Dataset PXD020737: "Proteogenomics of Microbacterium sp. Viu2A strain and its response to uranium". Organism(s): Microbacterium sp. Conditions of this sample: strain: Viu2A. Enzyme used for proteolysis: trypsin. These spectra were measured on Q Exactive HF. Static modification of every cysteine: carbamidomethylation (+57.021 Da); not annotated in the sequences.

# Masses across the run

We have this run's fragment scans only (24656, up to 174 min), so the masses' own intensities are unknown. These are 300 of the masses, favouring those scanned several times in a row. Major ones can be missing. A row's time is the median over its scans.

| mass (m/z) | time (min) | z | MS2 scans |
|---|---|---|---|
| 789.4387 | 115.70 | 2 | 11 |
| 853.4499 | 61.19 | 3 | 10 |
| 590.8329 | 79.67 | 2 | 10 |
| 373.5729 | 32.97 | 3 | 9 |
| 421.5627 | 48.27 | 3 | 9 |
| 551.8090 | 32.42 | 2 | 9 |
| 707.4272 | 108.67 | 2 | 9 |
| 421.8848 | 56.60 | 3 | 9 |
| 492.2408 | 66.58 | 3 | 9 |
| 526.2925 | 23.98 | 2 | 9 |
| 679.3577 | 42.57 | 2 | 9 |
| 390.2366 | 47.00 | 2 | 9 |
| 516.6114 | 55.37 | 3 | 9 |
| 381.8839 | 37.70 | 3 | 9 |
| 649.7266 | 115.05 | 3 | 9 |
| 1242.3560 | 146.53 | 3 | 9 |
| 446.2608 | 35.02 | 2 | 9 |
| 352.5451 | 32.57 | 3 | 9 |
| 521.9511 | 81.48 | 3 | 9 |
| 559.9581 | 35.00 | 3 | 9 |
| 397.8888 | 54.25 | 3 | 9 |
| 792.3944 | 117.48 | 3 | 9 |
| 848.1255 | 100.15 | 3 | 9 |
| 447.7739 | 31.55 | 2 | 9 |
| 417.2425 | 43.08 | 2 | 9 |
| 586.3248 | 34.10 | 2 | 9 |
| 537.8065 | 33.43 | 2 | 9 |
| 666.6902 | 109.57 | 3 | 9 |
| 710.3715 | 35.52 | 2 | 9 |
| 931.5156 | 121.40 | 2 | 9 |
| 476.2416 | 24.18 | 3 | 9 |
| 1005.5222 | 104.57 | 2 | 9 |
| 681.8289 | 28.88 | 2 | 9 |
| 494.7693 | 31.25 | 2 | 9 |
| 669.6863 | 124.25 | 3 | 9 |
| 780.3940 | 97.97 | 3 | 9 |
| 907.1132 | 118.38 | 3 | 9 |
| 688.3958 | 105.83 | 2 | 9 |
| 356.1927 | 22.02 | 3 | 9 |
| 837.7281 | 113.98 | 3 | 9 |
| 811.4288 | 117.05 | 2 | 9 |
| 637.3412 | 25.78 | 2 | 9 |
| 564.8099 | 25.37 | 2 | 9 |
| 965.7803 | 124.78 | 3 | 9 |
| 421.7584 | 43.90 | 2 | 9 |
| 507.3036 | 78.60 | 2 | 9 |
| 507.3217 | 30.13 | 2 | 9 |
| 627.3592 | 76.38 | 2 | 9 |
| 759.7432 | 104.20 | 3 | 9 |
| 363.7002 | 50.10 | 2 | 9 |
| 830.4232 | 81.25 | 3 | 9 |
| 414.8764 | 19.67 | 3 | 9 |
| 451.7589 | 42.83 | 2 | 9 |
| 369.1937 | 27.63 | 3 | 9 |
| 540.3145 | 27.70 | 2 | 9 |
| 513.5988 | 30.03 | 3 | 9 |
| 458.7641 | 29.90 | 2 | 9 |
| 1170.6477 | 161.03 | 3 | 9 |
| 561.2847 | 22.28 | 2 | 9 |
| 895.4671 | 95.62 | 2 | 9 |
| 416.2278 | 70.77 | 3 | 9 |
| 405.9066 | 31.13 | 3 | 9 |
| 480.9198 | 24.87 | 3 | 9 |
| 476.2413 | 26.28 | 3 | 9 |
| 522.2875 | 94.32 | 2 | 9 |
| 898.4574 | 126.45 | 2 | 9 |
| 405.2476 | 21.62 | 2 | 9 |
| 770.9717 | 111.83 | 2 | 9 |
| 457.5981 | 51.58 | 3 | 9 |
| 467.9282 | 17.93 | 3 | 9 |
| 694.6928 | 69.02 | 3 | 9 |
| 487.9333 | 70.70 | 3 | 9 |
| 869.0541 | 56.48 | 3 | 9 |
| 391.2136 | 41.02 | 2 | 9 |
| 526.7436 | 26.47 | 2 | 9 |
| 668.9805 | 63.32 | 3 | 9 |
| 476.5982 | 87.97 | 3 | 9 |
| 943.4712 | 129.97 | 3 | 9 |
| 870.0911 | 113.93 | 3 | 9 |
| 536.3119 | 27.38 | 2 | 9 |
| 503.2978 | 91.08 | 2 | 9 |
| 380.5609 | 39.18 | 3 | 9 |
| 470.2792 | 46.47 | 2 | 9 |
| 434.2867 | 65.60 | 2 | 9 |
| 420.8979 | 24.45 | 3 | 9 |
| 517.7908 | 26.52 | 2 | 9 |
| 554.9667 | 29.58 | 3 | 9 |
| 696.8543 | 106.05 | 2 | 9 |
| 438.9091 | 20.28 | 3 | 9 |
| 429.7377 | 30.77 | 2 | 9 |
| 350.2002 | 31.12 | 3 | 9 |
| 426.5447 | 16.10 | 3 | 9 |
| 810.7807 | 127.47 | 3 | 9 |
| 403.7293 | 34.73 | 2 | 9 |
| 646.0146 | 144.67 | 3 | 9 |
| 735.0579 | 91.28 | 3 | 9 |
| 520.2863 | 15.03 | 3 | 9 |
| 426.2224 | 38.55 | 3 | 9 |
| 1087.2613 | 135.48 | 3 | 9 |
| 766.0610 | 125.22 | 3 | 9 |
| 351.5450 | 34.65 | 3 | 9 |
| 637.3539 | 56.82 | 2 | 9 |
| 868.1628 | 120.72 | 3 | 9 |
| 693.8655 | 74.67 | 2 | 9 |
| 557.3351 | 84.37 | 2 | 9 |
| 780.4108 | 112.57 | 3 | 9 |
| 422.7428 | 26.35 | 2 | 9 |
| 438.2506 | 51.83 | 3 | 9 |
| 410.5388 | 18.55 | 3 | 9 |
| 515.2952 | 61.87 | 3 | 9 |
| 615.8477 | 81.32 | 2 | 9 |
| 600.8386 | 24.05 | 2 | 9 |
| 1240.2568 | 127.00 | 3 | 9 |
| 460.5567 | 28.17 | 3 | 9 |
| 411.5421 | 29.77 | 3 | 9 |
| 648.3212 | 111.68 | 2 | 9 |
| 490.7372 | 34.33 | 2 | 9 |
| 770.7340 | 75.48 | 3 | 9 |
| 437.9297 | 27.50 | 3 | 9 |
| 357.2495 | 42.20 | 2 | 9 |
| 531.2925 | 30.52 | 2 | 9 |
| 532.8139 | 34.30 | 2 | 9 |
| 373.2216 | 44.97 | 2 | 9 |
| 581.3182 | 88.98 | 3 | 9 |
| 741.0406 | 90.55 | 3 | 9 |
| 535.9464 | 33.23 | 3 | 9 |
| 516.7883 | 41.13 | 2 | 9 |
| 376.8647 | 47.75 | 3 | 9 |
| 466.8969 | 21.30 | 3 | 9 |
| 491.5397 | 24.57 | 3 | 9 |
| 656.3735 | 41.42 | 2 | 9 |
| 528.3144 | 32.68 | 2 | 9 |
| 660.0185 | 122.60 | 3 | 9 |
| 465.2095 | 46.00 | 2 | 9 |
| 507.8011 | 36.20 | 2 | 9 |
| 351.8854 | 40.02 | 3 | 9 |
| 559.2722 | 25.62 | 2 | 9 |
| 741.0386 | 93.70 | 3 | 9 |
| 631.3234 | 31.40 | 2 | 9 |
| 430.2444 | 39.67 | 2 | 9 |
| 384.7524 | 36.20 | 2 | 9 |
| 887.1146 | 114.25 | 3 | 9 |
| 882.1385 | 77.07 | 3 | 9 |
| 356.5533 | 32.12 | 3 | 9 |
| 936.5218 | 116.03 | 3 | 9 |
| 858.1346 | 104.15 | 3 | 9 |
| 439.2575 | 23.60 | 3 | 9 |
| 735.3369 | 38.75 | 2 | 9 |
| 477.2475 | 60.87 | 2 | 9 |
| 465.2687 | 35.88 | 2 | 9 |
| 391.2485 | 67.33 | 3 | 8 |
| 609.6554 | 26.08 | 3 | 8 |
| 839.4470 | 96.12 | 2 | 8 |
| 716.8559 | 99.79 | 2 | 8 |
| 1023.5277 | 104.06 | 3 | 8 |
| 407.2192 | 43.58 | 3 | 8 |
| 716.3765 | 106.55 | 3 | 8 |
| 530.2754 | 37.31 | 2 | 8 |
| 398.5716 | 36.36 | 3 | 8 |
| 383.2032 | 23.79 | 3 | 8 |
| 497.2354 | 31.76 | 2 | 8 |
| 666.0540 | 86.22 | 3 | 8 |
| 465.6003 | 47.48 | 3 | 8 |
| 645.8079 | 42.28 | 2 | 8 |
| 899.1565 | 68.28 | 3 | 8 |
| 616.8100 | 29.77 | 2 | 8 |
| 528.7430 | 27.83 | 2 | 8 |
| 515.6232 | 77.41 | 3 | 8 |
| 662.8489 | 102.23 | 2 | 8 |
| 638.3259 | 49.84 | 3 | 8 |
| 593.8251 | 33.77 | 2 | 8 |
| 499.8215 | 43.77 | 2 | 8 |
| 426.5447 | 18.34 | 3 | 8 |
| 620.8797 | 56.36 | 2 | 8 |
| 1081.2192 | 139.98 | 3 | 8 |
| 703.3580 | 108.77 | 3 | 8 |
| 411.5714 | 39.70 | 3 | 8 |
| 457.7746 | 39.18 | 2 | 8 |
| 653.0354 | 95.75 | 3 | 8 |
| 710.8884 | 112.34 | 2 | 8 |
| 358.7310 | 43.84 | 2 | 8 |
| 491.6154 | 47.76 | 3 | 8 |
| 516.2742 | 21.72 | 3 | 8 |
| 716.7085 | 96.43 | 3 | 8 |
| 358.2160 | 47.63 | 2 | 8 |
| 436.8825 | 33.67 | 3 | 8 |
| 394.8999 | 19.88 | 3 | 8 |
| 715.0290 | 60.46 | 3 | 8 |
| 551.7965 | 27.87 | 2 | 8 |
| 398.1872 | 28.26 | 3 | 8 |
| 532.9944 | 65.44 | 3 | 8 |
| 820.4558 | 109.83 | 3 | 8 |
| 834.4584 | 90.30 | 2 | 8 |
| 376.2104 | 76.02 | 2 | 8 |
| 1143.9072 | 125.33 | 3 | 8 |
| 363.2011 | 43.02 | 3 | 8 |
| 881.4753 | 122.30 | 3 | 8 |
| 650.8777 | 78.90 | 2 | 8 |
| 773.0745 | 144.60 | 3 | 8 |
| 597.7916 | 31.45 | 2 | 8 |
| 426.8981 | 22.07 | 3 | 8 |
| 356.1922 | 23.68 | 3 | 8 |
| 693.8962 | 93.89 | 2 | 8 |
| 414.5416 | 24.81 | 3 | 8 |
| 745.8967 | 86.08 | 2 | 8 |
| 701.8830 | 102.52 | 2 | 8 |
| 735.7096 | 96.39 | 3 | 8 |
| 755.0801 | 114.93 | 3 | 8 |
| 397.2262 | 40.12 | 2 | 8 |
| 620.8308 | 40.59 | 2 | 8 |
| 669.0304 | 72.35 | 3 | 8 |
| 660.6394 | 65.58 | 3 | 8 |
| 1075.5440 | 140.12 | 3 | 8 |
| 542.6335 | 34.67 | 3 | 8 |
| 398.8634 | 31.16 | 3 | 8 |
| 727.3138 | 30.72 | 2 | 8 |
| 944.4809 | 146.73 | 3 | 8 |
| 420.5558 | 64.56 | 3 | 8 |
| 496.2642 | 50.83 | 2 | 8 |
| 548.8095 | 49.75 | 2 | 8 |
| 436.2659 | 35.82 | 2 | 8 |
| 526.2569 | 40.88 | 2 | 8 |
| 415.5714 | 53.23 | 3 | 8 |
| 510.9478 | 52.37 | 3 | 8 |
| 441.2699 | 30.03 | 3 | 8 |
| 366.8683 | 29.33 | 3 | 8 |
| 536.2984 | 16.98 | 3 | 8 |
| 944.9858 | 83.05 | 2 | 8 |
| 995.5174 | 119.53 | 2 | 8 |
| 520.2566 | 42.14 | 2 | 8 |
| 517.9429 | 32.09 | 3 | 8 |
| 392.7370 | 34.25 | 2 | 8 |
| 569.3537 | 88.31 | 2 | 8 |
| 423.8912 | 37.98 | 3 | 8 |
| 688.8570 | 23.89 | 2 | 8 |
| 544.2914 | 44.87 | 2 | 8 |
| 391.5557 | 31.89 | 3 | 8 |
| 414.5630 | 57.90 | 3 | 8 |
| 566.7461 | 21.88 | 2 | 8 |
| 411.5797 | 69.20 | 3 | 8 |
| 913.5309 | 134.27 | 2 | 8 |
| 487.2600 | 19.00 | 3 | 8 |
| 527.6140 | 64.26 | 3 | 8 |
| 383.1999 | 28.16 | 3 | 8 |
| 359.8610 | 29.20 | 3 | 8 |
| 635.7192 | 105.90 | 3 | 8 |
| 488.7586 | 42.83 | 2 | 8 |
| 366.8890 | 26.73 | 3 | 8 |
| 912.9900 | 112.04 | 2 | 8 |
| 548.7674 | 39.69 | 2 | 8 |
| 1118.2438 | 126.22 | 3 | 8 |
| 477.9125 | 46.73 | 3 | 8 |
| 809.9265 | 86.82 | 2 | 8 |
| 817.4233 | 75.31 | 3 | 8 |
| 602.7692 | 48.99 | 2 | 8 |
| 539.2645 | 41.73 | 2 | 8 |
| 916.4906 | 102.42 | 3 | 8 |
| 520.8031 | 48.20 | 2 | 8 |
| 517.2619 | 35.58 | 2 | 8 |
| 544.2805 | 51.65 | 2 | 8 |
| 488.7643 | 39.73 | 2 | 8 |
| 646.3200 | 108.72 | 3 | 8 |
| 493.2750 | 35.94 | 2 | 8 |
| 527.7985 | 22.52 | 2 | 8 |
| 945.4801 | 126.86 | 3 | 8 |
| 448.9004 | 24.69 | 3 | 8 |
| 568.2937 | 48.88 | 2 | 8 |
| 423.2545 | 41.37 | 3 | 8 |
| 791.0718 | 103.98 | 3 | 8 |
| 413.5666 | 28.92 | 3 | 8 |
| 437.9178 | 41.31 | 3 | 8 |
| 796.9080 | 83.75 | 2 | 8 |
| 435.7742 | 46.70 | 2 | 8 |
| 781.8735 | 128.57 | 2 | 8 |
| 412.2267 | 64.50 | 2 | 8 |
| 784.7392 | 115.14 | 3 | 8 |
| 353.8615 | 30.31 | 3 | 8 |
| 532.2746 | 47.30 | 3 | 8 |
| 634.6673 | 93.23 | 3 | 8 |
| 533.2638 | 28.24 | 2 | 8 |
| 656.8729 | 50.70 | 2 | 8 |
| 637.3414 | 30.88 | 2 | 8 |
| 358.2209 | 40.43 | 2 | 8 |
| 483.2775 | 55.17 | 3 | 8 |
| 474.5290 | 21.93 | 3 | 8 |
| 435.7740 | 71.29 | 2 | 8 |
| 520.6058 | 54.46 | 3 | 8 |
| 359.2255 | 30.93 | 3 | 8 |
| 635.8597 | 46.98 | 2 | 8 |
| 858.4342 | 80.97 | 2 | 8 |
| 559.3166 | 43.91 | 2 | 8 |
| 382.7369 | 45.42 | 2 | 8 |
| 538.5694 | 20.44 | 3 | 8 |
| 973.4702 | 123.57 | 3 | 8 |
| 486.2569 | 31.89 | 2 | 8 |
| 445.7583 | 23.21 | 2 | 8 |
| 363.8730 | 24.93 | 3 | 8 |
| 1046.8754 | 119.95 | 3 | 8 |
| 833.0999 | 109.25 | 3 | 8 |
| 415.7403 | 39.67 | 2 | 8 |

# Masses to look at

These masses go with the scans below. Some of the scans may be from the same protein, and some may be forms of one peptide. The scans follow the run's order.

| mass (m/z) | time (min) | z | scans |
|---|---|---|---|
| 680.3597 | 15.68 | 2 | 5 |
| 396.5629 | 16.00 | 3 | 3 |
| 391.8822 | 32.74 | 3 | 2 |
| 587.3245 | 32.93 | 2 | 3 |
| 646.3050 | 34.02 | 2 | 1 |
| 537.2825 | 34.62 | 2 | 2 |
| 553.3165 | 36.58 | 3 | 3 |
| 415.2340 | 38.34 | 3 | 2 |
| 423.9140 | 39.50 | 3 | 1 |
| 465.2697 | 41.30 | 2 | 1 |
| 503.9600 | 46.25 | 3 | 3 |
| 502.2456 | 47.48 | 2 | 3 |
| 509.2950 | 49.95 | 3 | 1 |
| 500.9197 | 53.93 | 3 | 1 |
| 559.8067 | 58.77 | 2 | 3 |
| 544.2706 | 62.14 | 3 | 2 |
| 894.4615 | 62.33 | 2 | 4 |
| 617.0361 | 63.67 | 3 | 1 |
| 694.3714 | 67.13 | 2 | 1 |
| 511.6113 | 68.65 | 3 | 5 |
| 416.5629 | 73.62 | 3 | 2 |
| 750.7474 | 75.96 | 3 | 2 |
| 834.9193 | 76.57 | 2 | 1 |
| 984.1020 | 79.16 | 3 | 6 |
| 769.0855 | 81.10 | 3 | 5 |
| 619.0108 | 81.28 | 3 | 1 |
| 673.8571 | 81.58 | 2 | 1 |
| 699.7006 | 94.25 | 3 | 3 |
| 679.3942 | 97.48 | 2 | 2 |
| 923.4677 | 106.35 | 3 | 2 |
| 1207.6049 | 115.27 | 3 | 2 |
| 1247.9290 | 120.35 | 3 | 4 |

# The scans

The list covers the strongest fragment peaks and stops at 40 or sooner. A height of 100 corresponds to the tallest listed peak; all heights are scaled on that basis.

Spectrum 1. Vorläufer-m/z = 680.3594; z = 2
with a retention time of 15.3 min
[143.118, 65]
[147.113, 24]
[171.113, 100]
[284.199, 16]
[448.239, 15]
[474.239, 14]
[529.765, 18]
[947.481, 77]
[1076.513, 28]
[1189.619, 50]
Fragment ions:
147.113  y1 +K
448.239  y4 +TAE
947.481  y9
474.239  y9 2+
1076.513  y10 +E
1189.619  y11 +L
171.113  b2 +AV
284.199  b3 +L
529.765  y10-H2O 2+
143.118  a2
Best match: AVLEGANKETAEK [high, 90%]
Source protein: 50S ribosomal protein L7/L12 (rplL, A0ACD4B4M9, Microbacterium maritypicum)

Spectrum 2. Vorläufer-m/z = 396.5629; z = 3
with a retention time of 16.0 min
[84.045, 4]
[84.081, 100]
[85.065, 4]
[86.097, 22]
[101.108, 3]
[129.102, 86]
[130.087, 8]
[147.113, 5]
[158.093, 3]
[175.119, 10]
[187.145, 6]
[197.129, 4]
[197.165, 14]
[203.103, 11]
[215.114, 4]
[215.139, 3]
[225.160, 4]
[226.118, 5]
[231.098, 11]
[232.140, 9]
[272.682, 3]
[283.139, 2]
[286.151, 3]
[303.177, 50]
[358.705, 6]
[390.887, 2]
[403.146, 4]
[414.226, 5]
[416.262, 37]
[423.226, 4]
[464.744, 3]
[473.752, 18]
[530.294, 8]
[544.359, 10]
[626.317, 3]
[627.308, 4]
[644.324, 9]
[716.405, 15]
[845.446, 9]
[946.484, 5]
Fragment ions:
175.119  y1 +R
232.140  y2 +G
303.177  y3 +A
416.262  y4 +L
544.359  y5 +K
272.682  y5 2+
716.405  y7 +GD
358.705  y7 2+
845.446  y8 +E
423.226  y8 2+
473.752  y9 2+ +T
530.294  y10 2+ +I
644.324  b6
158.093  y1-NH3
215.114  y2-NH3
286.151  y3-NH3
414.226  y8-H2O 2+
464.744  y9-H2O 2+
225.160  b2-NH3
626.317  b6-H2O
101.108  a1
390.887  parent-NH3 3+
187.145  internal IT-CO
197.129  internal IT-H2O
203.103  internal TE-CO
215.139  internal IT
231.098  internal TE
403.146  internal TEGD
84.045  imm(E-H2O)
84.081  imm(K-NH3)
86.097  imm(L/I)
Best match: KITEGDKLAGR [very high, 99%]
Source protein: DNA-directed RNA polymerase subunit beta (rpoB, A0AAD3X169, Microbacterium maritypicum)

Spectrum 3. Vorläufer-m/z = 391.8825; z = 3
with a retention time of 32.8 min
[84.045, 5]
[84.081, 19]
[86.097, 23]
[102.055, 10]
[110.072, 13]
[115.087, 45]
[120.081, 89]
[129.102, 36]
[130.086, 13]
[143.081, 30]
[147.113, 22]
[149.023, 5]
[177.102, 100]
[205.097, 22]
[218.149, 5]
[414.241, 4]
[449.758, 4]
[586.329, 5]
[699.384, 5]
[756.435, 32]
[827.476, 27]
Fragment ions:
147.113  y1 +K
586.329  y5
756.435  y7 +GI
827.476  y8 +A
414.241  y8 2+
449.758  y9 2+ +A
205.097  b2 +GF
129.102  y1-H2O
130.086  y1-NH3
177.102  a2
115.087  internal AA-CO
143.081  internal AA
84.045  imm(E-H2O)
84.081  imm(K-NH3)
86.097  imm(L/I)
102.055  imm(E)
120.081  imm(F)
Best match: GFAAAGIRPGEK [very high, 99%]
Source protein: Acyl-CoA synthetase (F6W70_10425, A0A4Y4B3M0, Microbacterium maritypicum)

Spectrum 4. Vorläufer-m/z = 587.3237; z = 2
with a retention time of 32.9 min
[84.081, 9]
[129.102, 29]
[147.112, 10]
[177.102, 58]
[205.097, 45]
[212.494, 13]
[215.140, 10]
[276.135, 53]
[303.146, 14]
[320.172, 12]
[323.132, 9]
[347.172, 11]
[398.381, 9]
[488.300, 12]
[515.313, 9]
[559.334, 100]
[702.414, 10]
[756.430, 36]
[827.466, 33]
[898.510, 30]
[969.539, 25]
Same neutral mass as scan 3, at another charge and at about the same time. Recurring here: scan 3's b2, y1, y7 and y8.
Fragment ions:
147.112  y1 +K
756.430  y7
827.466  y8 +A
898.510  y9 +A
969.539  y10 +A
205.097  b2 +GF
276.135  b3 +A
347.172  b4 +A
129.102  y1-H2O
177.102  a2
84.081  imm(K-NH3)
Best match: GFAAAGIRPGEK [high, 90%]
Source protein: Acyl-CoA synthetase (F6W70_10425, A0A4Y4B3M0, Microbacterium maritypicum)

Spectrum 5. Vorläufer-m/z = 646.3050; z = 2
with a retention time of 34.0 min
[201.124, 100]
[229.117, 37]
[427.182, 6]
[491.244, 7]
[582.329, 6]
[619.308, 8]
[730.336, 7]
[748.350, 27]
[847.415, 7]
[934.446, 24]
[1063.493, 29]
Fragment ions:
491.244  y5
619.308  y6 +Q
748.350  y7 +E
847.415  y8 +V
934.446  y9 +S
1063.493  y10 +E
229.117  b2 +DI
730.336  y7-H2O
427.182  b4-H2O
201.124  a2
Best match: DIESVEQGDTAK [very high, 99%]
Source protein: ABC transporter family substrate-binding protein (F6W70_09620, A0AAD4A024, Microbacterium maritypicum)

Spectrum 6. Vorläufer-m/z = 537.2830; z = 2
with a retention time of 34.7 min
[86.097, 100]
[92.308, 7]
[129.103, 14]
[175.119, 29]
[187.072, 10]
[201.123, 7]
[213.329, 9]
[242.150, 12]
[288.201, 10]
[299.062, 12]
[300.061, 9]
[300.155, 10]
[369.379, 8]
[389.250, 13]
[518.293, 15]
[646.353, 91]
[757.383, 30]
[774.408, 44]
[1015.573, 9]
Fragment ions:
175.119  y1 +R
288.201  y2 +L
389.250  y3 +T
518.293  y4 +E
646.353  y5 +Q
774.408  y6 +Q
187.072  b2 +AD
300.155  b3 +L
757.383  y6-NH3
242.150  internal LQ
86.097  imm(L/I)
Best match: ADLQQETLR [very high, 99%]
Source protein: ATP-binding cassette domain-containing protein (NMQ05_00515, A0ACD4B6D3, Microbacterium maritypicum)

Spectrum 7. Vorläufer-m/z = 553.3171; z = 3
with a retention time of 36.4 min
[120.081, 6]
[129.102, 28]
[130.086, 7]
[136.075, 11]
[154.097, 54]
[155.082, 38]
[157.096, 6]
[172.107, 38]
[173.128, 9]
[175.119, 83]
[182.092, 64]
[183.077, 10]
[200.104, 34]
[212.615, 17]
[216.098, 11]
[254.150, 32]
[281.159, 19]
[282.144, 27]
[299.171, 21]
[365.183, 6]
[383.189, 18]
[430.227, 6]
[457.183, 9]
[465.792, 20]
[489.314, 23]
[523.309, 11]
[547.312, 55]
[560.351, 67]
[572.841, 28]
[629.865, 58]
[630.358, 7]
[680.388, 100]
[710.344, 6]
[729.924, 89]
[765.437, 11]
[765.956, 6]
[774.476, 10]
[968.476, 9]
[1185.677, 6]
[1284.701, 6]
Fragment ions:
175.119  y1 +R
489.314  y4 +SVK
560.351  y5 +A
774.476  y7 +TI
465.792  y8 2+ +R
523.309  y9 2+ +D
572.841  y10 2+ +V
629.865  y11 2+ +N
680.388  y12 2+ +T
729.924  y13 2+ +V
765.437  y14 2+ +A
200.104  b2 +QA
299.171  b3 +V
182.092  b2-H2O
183.077  b2-NH3
281.159  b3-H2O
282.144  b3-NH3
383.189  b4-NH3
710.344  b7-H2O
968.476  b9-NH3
172.107  a2
547.312  parent-H2O 3+
216.098  internal TN
Best match: QAVTNVDRTIASVKR [very high, 99%]
Source protein: Molecular chaperone DnaK (dnaK, A0ACD4B5A9, Microbacterium maritypicum)

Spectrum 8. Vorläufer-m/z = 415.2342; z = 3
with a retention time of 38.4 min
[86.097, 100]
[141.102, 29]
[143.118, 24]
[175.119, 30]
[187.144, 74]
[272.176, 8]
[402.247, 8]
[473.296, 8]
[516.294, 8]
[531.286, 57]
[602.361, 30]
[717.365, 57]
Fragment ions:
175.119  y1 +R
272.176  y2 +P
717.365  b7
Best match: RSTGVTDVRPR [moderate, 80%]
Source protein: ABC3 transporter permease protein domain-containing protein (MTE01_02120, A0A4Y3QH19, Microbacterium testaceum), if the peptide is right

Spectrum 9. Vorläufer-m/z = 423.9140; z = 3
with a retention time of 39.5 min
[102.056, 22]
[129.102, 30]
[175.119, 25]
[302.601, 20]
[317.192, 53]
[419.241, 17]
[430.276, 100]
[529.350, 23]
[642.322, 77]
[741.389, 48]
Fragment ions:
175.119  y1 +R
317.192  y3 +AA
430.276  y4 +L
529.350  y5 +V
642.322  b6
741.389  b7 +V
102.056  imm(E)
Best match: VRAGEEVVLAAR [high, 90%]
Source protein: tRNA pseudouridine synthase B (truB, A0AAD3X4A1, Microbacterium maritypicum)

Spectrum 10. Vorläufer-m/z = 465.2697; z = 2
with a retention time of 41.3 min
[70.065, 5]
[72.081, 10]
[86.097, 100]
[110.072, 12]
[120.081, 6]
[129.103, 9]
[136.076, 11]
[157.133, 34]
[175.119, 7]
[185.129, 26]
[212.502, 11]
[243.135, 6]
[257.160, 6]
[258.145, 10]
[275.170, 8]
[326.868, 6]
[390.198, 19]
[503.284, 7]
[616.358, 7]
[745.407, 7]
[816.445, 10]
Fragment ions:
275.170  y2 +QK
390.198  y3 +D
503.284  y4 +I
616.358  y5 +L
745.407  y6 +E
816.445  y7 +A
185.129  b2 +IA
129.103  y1-H2O
257.160  y2-H2O
258.145  y2-NH3
243.135  y4-H2O 2+
157.133  a2
86.097  imm(L/I)
Best match: IAELIDQK [very high, 99%]
Source protein: DEAD/DEAH box helicase (F6W70_06750, A0A4Y4B7R8, Microbacterium maritypicum)

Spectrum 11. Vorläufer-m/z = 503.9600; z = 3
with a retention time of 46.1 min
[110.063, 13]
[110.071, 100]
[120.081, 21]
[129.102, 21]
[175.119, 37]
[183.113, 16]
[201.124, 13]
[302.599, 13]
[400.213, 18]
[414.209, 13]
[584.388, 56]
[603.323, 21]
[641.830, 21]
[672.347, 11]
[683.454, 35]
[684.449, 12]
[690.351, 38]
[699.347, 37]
Fragment ions:
584.388  y5
683.454  y6 +V
603.323  b5
690.351  b6 +S
414.209  b7 2+ +H
129.102  y1-H2O
672.347  b6-H2O
110.071  imm(H)
120.081  imm(F)
Best match: GRFIESHVLARPK [high, 90%]
Source protein: DNA-directed RNA polymerase subunit beta (rpoB, A0AAD3X169, Microbacterium maritypicum)

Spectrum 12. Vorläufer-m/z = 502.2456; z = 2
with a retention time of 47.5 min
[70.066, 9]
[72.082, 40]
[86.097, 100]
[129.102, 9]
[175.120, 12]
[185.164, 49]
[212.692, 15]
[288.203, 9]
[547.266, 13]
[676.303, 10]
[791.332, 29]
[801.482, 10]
Fragment ions:
175.120  y1 +R
547.266  y4 +GEW
676.303  y5 +E
791.332  y6 +D
185.164  a2
72.082  imm(V)
86.097  imm(L/I)
Best match: LVDEGEWR [very high, 99%]
Source protein: Dihydrofolate reductase (F6W70_06995, A0AAD3X4K2, Microbacterium maritypicum)

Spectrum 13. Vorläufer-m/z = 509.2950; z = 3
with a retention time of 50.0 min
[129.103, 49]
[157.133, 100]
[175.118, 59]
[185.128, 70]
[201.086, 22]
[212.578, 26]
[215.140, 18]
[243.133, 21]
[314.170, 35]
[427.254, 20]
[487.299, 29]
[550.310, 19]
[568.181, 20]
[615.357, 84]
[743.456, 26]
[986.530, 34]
Fragment ions:
175.118  y1 +R
487.299  y5
615.357  y6 +Q
743.456  y7 +K
986.530  y9 +DQ
550.310  y10 2+ +I
185.128  b2 +IA
314.170  b3 +E
427.254  b4 +L
157.133  a2
201.086  internal AE
215.140  internal EL-CO
243.133  internal EL
Best match: IAELIDQKQGLAAR [very high, 99%]
Source protein: DEAD/DEAH box helicase (F6W70_06750, A0A4Y4B7R8, Microbacterium maritypicum)

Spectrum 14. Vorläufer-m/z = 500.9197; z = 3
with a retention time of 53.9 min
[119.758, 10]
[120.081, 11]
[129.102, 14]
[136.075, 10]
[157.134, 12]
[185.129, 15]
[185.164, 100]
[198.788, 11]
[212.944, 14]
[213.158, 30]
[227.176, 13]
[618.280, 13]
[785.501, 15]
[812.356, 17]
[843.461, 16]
Fragment ions:
618.280  y6
812.356  y8 +GH
213.158  b2 +VL
185.164  a2
157.134  internal LA-CO
185.129  internal LA
227.176  internal LL
136.075  imm(Y)
Best match: VLLAEYGHVDDGGR [low, 60%]
Source protein: Nucleotidyltransferase (NMQ05_03180, A0ACD4B7N9, Microbacterium maritypicum), if the peptide is right

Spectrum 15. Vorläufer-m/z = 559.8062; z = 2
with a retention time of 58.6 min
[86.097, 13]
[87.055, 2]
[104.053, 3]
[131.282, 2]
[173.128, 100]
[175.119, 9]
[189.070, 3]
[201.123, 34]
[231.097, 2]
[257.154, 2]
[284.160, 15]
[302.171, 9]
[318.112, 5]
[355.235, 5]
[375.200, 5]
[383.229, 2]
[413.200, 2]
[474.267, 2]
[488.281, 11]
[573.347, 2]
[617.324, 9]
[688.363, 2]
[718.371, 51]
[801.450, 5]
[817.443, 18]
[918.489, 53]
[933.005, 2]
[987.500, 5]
Fragment ions:
175.119  y1 +R
375.200  y3 +AE
488.281  y4 +L
617.324  y5 +E
718.371  y6 +T
817.443  y7 +V
918.489  y8 +T
201.123  b2 +SI
302.171  b3 +T
284.160  b3-H2O
383.229  b4-H2O
173.128  a2
231.097  internal TE
86.097  imm(L/I)
Best match: SITVTELAER [very high, 99%]
Source protein: Rhodanese-like domain-containing protein (NMQ05_03655, A0ACD4B827, Microbacterium maritypicum)

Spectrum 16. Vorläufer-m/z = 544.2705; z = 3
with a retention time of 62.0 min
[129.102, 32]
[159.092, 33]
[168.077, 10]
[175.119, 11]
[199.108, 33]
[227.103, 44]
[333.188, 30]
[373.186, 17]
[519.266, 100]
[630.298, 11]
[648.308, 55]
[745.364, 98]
Fragment ions:
175.119  y1 +R
333.188  y3 +AS
519.266  y4 +W
648.308  y5 +E
745.364  y6 +P
373.186  y6 2+
630.298  y5-H2O
168.077  b2-H2O
199.108  internal TP
227.103  internal PE
159.092  imm(W)
Best match: QGWKVEGTPEWASR [high, 90%]
Source protein: DNA-directed RNA polymerase subunit beta (rpoB, A0AAD3X169, Microbacterium maritypicum)

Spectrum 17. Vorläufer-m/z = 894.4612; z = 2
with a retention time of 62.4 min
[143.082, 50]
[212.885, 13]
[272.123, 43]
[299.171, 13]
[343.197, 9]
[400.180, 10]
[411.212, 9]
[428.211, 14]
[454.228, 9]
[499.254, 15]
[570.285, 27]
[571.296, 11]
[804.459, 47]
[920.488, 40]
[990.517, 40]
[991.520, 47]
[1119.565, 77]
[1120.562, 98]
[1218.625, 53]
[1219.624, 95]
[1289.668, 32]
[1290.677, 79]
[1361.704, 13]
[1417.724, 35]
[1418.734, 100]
Fragment ions:
804.459  y8
990.517  y10 +AD
1119.565  y11 +E
1218.625  y12 +V
1289.668  y13 +A
1417.724  y15 +GA
143.082  b2 +AA
272.123  b3 +E
428.211  b5 +VG
499.254  b6 +A
570.285  b7 +A
299.171  internal VGAA
991.520  y10 M+1
1120.562  y11 M+1
Best match: AAEVGAAVEADGTTASIVR [very high, 99%]
Source protein: Iron siderophore-binding protein (MLI01_24830, A0A4Y4B727, Microbacterium maritypicum)

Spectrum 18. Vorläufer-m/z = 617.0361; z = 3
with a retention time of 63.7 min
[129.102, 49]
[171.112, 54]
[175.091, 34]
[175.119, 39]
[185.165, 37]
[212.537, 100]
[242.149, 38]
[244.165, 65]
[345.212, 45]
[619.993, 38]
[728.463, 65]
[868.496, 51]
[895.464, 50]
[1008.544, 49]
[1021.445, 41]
Fragment ions:
244.165  y2 +PK
345.212  y3 +T
728.463  y7
868.496  y17 2+
171.112  b2 +IG
242.149  b3 +A
895.464  b9
1008.544  b10 +I
129.102  y1-H2O
Best match: IGAEVRPGDILVGKVTPK [high, 90%]
Source protein: DNA-directed RNA polymerase subunit beta (rpoB, A0AAD3X169, Microbacterium maritypicum)

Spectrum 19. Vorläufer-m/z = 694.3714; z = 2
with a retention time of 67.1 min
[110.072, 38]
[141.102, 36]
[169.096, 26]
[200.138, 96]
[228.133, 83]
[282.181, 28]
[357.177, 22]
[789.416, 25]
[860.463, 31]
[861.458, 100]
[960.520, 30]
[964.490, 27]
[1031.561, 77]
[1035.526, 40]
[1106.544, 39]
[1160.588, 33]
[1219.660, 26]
Fragment ions:
964.490  y8
1035.526  y9 +A
1106.544  y10 +A
1219.660  y11 +L
169.096  b2 +AP
282.181  b3 +L
141.102  a2
Best match: APLAADYAAQLQR [high, 90%]
Source protein: DEAD/DEAH box helicase (F6W70_06750, A0A4Y4B7R8, Microbacterium maritypicum)

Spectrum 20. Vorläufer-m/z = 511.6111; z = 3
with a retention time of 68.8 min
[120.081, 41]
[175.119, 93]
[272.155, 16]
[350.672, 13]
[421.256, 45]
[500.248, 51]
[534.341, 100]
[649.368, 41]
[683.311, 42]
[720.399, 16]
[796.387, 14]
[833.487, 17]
Fragment ions:
175.119  y1 +R
421.256  y3 +FV
534.341  y4 +I
649.368  y5 +D
720.399  y6 +A
833.487  y7 +L
350.672  b5 2+
500.248  b8 2+ +LAD
683.311  b5-NH3
796.387  b6-NH3
120.081  imm(F)
Best match: ERREELADIFVR [very high, 99%]
Source protein: NAD-dependent succinate-semialdehyde dehydrogenase (F6W70_03230, A0AAD3X368, Microbacterium maritypicum)

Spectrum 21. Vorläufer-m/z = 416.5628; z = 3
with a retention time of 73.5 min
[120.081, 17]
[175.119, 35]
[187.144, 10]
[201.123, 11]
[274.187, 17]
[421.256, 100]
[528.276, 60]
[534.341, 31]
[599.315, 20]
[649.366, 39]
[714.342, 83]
Against scan 20, this peptide measures about 285.14 Da lighter. Shared peaks include scan 20's y1, y3, y4 and y5.
Fragment ions:
175.119  y1 +R
274.187  y2 +V
421.256  y3 +F
534.341  y4 +I
649.366  y5 +D
528.276  b4
599.315  b5 +A
714.342  b6 +D
120.081  imm(F)
Best match: REELADIFVR [very high, 99%]
Source protein: NAD-dependent succinate-semialdehyde dehydrogenase (F6W70_03230, A0AAD3X368, Microbacterium maritypicum)

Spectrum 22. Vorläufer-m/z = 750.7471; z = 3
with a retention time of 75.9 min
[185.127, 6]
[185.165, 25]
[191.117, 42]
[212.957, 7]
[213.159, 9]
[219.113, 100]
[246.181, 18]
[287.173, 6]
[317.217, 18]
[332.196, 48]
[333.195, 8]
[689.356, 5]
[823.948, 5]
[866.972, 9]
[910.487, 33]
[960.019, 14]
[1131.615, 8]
Fragment ions:
246.181  y2 +VK
317.217  y3 +A
1131.615  y12
866.972  y18 2+
910.487  y19 2+ +S
960.019  y20 2+ +V
219.113  b2 +FA
332.196  b3 +I
191.117  a2
185.127  internal AI
185.165  internal IV-CO
213.159  internal IV
Best match: FAIVSSTSVARPLAGGANYAAVK [high, 90%]
Source protein: SDR family oxidoreductase (F6W70_02640, A0AAD3X320, Microbacterium maritypicum)

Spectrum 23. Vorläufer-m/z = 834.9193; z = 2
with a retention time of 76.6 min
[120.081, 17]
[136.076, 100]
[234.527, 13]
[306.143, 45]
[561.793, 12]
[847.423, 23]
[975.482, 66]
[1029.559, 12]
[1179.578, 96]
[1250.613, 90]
Fragment ions:
847.423  y8
975.482  y10 +GA
1179.578  y12 +GF
1250.613  y13 +A
306.143  b3 +AAY
120.081  imm(F)
136.076  imm(Y)
Best match: AAYIAGFGATSNLEAGR [high, 90%]
Source protein: Nicotinate phosphoribosyltransferase (MLI01_11820, A0A4Y4B7V3, Microbacterium maritypicum)

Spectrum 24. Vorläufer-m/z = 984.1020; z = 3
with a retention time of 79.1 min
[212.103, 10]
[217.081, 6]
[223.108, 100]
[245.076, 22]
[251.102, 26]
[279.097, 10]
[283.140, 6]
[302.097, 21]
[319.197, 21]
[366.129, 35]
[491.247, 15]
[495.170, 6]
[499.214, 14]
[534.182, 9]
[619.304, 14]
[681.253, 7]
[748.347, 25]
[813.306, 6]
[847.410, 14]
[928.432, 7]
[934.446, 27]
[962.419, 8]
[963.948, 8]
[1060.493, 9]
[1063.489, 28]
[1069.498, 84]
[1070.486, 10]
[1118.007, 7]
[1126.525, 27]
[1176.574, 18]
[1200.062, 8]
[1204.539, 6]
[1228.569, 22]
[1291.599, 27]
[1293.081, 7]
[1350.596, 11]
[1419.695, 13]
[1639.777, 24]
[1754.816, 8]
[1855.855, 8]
Against scan 5, the neutral mass is about 1658.69 Da heavier. The peaks in common include scan 5's y5, y6, y7, y8, y9 and y10.
Fragment ions:
319.197  y3 +TAK
491.247  y5 +GD
619.304  y6 +Q
748.347  y7 +E
847.410  y8 +V
934.446  y9 +S
1063.489  y10 +E
1176.574  y11 +I
1291.599  y12 +D
1419.695  y13 +K
1639.777  y15 +GY
1754.816  y16 +D
1855.855  y17 +T
928.432  y17 2+
963.948  y18 2+ +A
1069.498  y20 2+ +PN
1126.525  y21 2+ +N
1200.062  y22 2+ +F
1228.569  y23 2+ +G
1293.081  y24 2+ +E
1350.596  y25 2+ +D
251.102  b2 +SY
366.129  b3 +D
495.170  b4 +E
813.306  b7 +GFN
1060.493  y20-H2O 2+
1118.007  y21-NH3 2+
534.182  b5-H2O
681.253  b6-H2O
223.108  a2
212.103  internal NP
217.081  internal TD
245.076  internal DE
279.097  internal YD
283.140  internal PNA
302.097  internal DEG
499.214  internal PNATD
Best match: SYDEGFNPNATDGYKDIESVEQGDTAK [very high, 99%]
Source protein: ABC transporter family substrate-binding protein (F6W70_09620, A0AAD4A024, Microbacterium maritypicum)

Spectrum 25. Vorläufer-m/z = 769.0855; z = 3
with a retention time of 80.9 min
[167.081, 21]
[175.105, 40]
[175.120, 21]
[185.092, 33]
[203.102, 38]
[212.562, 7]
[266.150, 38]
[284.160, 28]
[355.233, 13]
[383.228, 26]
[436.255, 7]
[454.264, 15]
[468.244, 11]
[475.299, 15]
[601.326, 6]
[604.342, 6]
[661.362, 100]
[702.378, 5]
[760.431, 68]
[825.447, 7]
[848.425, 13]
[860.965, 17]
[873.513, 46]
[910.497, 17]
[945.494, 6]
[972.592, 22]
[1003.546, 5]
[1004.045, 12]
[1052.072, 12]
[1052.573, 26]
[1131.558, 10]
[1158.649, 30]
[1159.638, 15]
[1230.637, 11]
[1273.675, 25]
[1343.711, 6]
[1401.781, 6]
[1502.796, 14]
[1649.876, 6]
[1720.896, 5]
Fragment ions:
175.120  y1 +R
475.299  y4 +TAK
604.342  y5 +E
661.362  y6 +G
760.431  y7 +V
873.513  y8 +L
972.592  y9 +V
1158.649  y11 +GE
1273.675  y12 +D
1401.781  y13 +K
1502.796  y14 +T
1649.876  y15 +F
825.447  y15 2+
860.965  y16 2+ +A
910.497  y17 2+ +V
1003.546  y19 2+ +SV
1052.072  y20 2+ +P
203.102  b2 +TT
185.092  b2-H2O
468.244  b5-H2O
175.105  a2
266.150  internal PSV-H2O
284.160  internal PSV
383.228  internal PSVV
454.264  internal PSVVA
1052.573  y20 2+ M+1
Best match: TTPSVVAFTKDGEVLVGETAKR [very high, 99%]
Source protein: Molecular chaperone DnaK (dnaK, A0ACD4B5A9, Microbacterium maritypicum)

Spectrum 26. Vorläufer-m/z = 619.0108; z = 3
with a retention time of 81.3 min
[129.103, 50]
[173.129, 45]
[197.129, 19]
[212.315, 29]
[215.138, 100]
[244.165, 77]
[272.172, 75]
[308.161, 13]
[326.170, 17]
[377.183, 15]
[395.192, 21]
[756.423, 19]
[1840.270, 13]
Fragment ions:
244.165  y2 +PK
756.423  y8
129.103  y1-H2O
326.170  b3-H2O
215.138  a2
Best match: ELTSLGLGEAKAVVDGAPK [low, 60%]
Source protein: 50S ribosomal protein L7/L12 (rplL, A0ACD4B4M9, Microbacterium maritypicum), if the peptide is right

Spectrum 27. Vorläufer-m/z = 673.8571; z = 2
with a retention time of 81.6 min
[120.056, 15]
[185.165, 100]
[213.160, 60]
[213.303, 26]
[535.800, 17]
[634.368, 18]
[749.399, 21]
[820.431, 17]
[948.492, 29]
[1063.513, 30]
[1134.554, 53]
Fragment ions:
634.368  y6
749.399  y7 +D
820.431  y8 +A
948.492  y10 +GA
1063.513  y11 +D
1134.554  y12 +A
213.160  b2 +VL
185.165  a2
Best match: VLADGAADAIFAGR [high, 90%]
Source protein: Oxidoreductase (MLI01_14720, A0A4Y4B8P7, Microbacterium maritypicum)

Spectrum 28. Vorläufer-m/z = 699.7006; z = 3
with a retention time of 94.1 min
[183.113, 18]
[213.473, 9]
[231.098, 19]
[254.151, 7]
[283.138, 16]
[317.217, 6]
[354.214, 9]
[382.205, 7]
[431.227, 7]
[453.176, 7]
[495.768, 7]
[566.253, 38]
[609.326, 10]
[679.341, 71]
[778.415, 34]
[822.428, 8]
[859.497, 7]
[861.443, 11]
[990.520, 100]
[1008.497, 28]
Fragment ions:
317.217  y3 +GLK
609.326  y5 +YE
822.428  y7 +NV
990.520  y9 +PA
495.768  y9 2+
453.176  b4
566.253  b5 +L
679.341  b6 +L
778.415  b7 +V
1008.497  b9 +TE
861.443  b8-H2O
431.227  b8-H2O 2+
231.098  internal TE
283.138  internal PAN
382.205  internal VPAN
Best match: HAEDLLVTEVPANVYEGLK [very high, 99%]
Source protein: ferredoxin--NADP(+) reductase (PWF71_13845, A0AAJ5SKX8, Microbacterium maritypicum)

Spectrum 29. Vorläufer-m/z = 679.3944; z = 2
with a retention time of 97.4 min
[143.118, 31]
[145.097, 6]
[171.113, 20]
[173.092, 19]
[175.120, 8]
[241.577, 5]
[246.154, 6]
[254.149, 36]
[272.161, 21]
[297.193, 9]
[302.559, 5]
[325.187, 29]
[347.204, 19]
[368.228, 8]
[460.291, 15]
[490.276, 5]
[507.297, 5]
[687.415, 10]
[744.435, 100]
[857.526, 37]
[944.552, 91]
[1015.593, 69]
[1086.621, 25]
Fragment ions:
175.120  y1 +R
246.154  y2 +A
347.204  y3 +T
460.291  y4 +L
687.415  y6 +NL
744.435  y7 +G
857.526  y8 +L
944.552  y9 +S
1015.593  y10 +A
1086.621  y11 +A
171.113  b2 +GL
272.161  b3 +T
254.149  b3-H2O
325.187  b4-H2O
143.118  a2
145.097  internal TA-CO
173.092  internal TA
Best match: GLTAASLGNLLTAR [very high, 99%]
Source protein: CTP synthase (NMQ05_06785, A0ACD4B9K5, Microbacterium maritypicum)

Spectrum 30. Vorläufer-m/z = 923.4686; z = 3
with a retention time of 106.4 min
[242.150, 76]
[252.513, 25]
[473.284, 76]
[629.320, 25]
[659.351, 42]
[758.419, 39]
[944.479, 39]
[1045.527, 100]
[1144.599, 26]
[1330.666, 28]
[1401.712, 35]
Fragment ions:
473.284  y5
659.351  y7 +AD
758.419  y8 +V
944.479  y10 +AD
1045.527  y11 +T
1144.599  y12 +V
1330.666  y14 +GE
1401.712  y15 +A
242.150  b3 +AVA
Best match: AVAMGQAPDVVKEAAGEVTADVADGGLAR [high, 90%]
Source protein: HAD family phosphatase (F6W70_12570, A0AAD3X0W6, Microbacterium maritypicum)

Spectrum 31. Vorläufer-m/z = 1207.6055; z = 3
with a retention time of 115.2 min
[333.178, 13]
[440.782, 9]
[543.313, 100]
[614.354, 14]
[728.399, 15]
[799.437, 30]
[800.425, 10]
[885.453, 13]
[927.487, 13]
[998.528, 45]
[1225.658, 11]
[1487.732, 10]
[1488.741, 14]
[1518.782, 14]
Fragment ions:
333.178  y3 +DAK
543.313  y5 +PL
614.354  y6 +A
728.399  y7 +N
799.437  y8 +A
927.487  y9 +Q
998.528  y10 +A
1225.658  y12 +NI
1487.732  y14 +DF
885.453  b9
1488.741  y14 M+1
Best match: KVEGGVVTDQIDYLTASEEVDFNIAQANAPLDAK [high, 90%]
Source protein: DNA-directed RNA polymerase subunit beta (rpoB, A0AAD3X169, Microbacterium maritypicum)

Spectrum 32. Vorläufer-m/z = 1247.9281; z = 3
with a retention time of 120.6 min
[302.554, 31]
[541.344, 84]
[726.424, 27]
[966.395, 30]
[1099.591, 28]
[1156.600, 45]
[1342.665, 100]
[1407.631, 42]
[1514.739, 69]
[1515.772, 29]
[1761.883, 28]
Fragment ions:
541.344  y5
726.424  y8 +GGA
1099.591  y13
1156.600  y14 +G
1342.665  y16 +GE
1514.739  y18 +TA
1407.631  b13
Best match: AAEDHAEEIEQALTGADMVFVTAGEGGGTGTGGAPVVAR [low, 60%]
Source protein: Cell division protein FtsZ (ftsZ, A0ACD4BA80, Microbacterium maritypicum), if the peptide is right

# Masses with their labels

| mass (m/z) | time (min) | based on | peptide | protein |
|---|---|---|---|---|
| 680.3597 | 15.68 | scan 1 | AVLEGANKETAEK | rplL |
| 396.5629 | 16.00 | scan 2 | KITEGDKLAGR | rpoB |
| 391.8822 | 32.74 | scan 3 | GFAAAGIRPGEK | Acyl-CoA synthetase (A0A4Y4B3M0) |
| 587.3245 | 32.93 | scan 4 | GFAAAGIRPGEK | Acyl-CoA synthetase (A0A4Y4B3M0) |
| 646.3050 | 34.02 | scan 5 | DIESVEQGDTAK | ABC transporter family substrate-binding protein (A0AAD4A024) |
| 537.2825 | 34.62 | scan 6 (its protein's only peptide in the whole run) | ADLQQETLR | ATP-binding cassette domain-containing protein (A0ACD4B6D3) (rests on one peptide) |
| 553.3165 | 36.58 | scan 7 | QAVTNVDRTIASVKR | dnaK |
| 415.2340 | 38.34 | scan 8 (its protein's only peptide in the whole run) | RSTGVTDVRPR (uncertain) | ABC3 transporter permease protein domain-containing protein (A0A4Y3QH19), if the peptide is right (rests on one peptide) |
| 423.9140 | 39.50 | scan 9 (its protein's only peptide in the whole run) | VRAGEEVVLAAR | truB (rests on one peptide) |
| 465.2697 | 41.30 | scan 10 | IAELIDQK | DEAD/DEAH box helicase (A0A4Y4B7R8) |
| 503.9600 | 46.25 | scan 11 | GRFIESHVLARPK | rpoB |
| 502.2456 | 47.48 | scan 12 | LVDEGEWR | Dihydrofolate reductase (A0AAD3X4K2) |
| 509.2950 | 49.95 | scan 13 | IAELIDQKQGLAAR | DEAD/DEAH box helicase (A0A4Y4B7R8) |
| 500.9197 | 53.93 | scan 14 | VLLAEYGHVDDGGR (uncertain) | Nucleotidyltransferase (A0ACD4B7N9), if the peptide is right |
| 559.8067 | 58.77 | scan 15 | SITVTELAER | Rhodanese-like domain-containing protein (A0ACD4B827) |
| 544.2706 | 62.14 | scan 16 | QGWKVEGTPEWASR | rpoB |
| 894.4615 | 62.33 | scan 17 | AAEVGAAVEADGTTASIVR | Iron siderophore-binding protein (A0A4Y4B727) |
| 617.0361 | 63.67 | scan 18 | IGAEVRPGDILVGKVTPK | rpoB |
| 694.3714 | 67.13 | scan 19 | APLAADYAAQLQR | DEAD/DEAH box helicase (A0A4Y4B7R8) |
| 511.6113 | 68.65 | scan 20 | ERREELADIFVR | NAD-dependent succinate-semialdehyde dehydrogenase (A0AAD3X368) |
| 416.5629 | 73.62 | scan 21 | REELADIFVR | NAD-dependent succinate-semialdehyde dehydrogenase (A0AAD3X368) |
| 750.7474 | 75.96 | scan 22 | FAIVSSTSVARPLAGGANYAAVK | SDR family oxidoreductase (A0AAD3X320) |
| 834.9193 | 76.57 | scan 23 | AAYIAGFGATSNLEAGR | Nicotinate phosphoribosyltransferase (A0A4Y4B7V3) |
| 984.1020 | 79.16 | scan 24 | SYDEGFNPNATDGYKDIESVEQGDTAK | ABC transporter family substrate-binding protein (A0AAD4A024) |
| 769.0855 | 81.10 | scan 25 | TTPSVVAFTKDGEVLVGETAKR | dnaK |
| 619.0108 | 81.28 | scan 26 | ELTSLGLGEAKAVVDGAPK (uncertain) | rplL, if the peptide is right |
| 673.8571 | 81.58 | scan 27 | VLADGAADAIFAGR | Oxidoreductase (A0A4Y4B8P7) |
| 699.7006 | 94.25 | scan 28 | HAEDLLVTEVPANVYEGLK | ferredoxin--NADP(+) reductase (A0AAJ5SKX8) |
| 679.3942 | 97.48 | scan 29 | GLTAASLGNLLTAR | CTP synthase (A0ACD4B9K5) |
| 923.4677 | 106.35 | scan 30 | AVAMGQAPDVVKEAAGEVTADVADGGLAR | HAD family phosphatase (A0AAD3X0W6) |
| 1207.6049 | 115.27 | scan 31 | KVEGGVVTDQIDYLTASEEVDFNIAQANAPLDAK | rpoB |
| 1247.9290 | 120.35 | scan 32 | AAEDHAEEIEQALTGADMVFVTAGEGGGTGTGGAPVVAR (uncertain) | ftsZ, if the peptide is right |

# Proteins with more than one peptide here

- Scans 2, 11, 16, 18 and 31: 5 peptides of DNA-directed RNA polymerase subunit beta (rpoB, A0AAD3X169, Microbacterium maritypicum). These scans cover residues 508-554, 784-801, 871-881 and 935-948 of its 1167 residues.
- Scans 5 and 24: 2 peptides of ABC transporter family substrate-binding protein (F6W70_09620, A0AAD4A024, Microbacterium maritypicum). These scans cover residues 154-180 of its 569 residues.
- Scans 7 and 25: 2 peptides of Molecular chaperone DnaK (dnaK, A0ACD4B5A9, Microbacterium maritypicum). These scans cover residues 35-71 of its 621 residues.
- Scans 10, 13 and 19: 3 peptides of DEAD/DEAH box helicase (F6W70_06750, A0A4Y4B7R8, Microbacterium maritypicum). These scans cover residues 539-551 and 670-683 of its 714 residues.
- Scans 20 and 21: 2 peptides of NAD-dependent succinate-semialdehyde dehydrogenase (F6W70_03230, A0AAD3X368, Microbacterium maritypicum). These scans cover residues 62-73 of its 454 residues.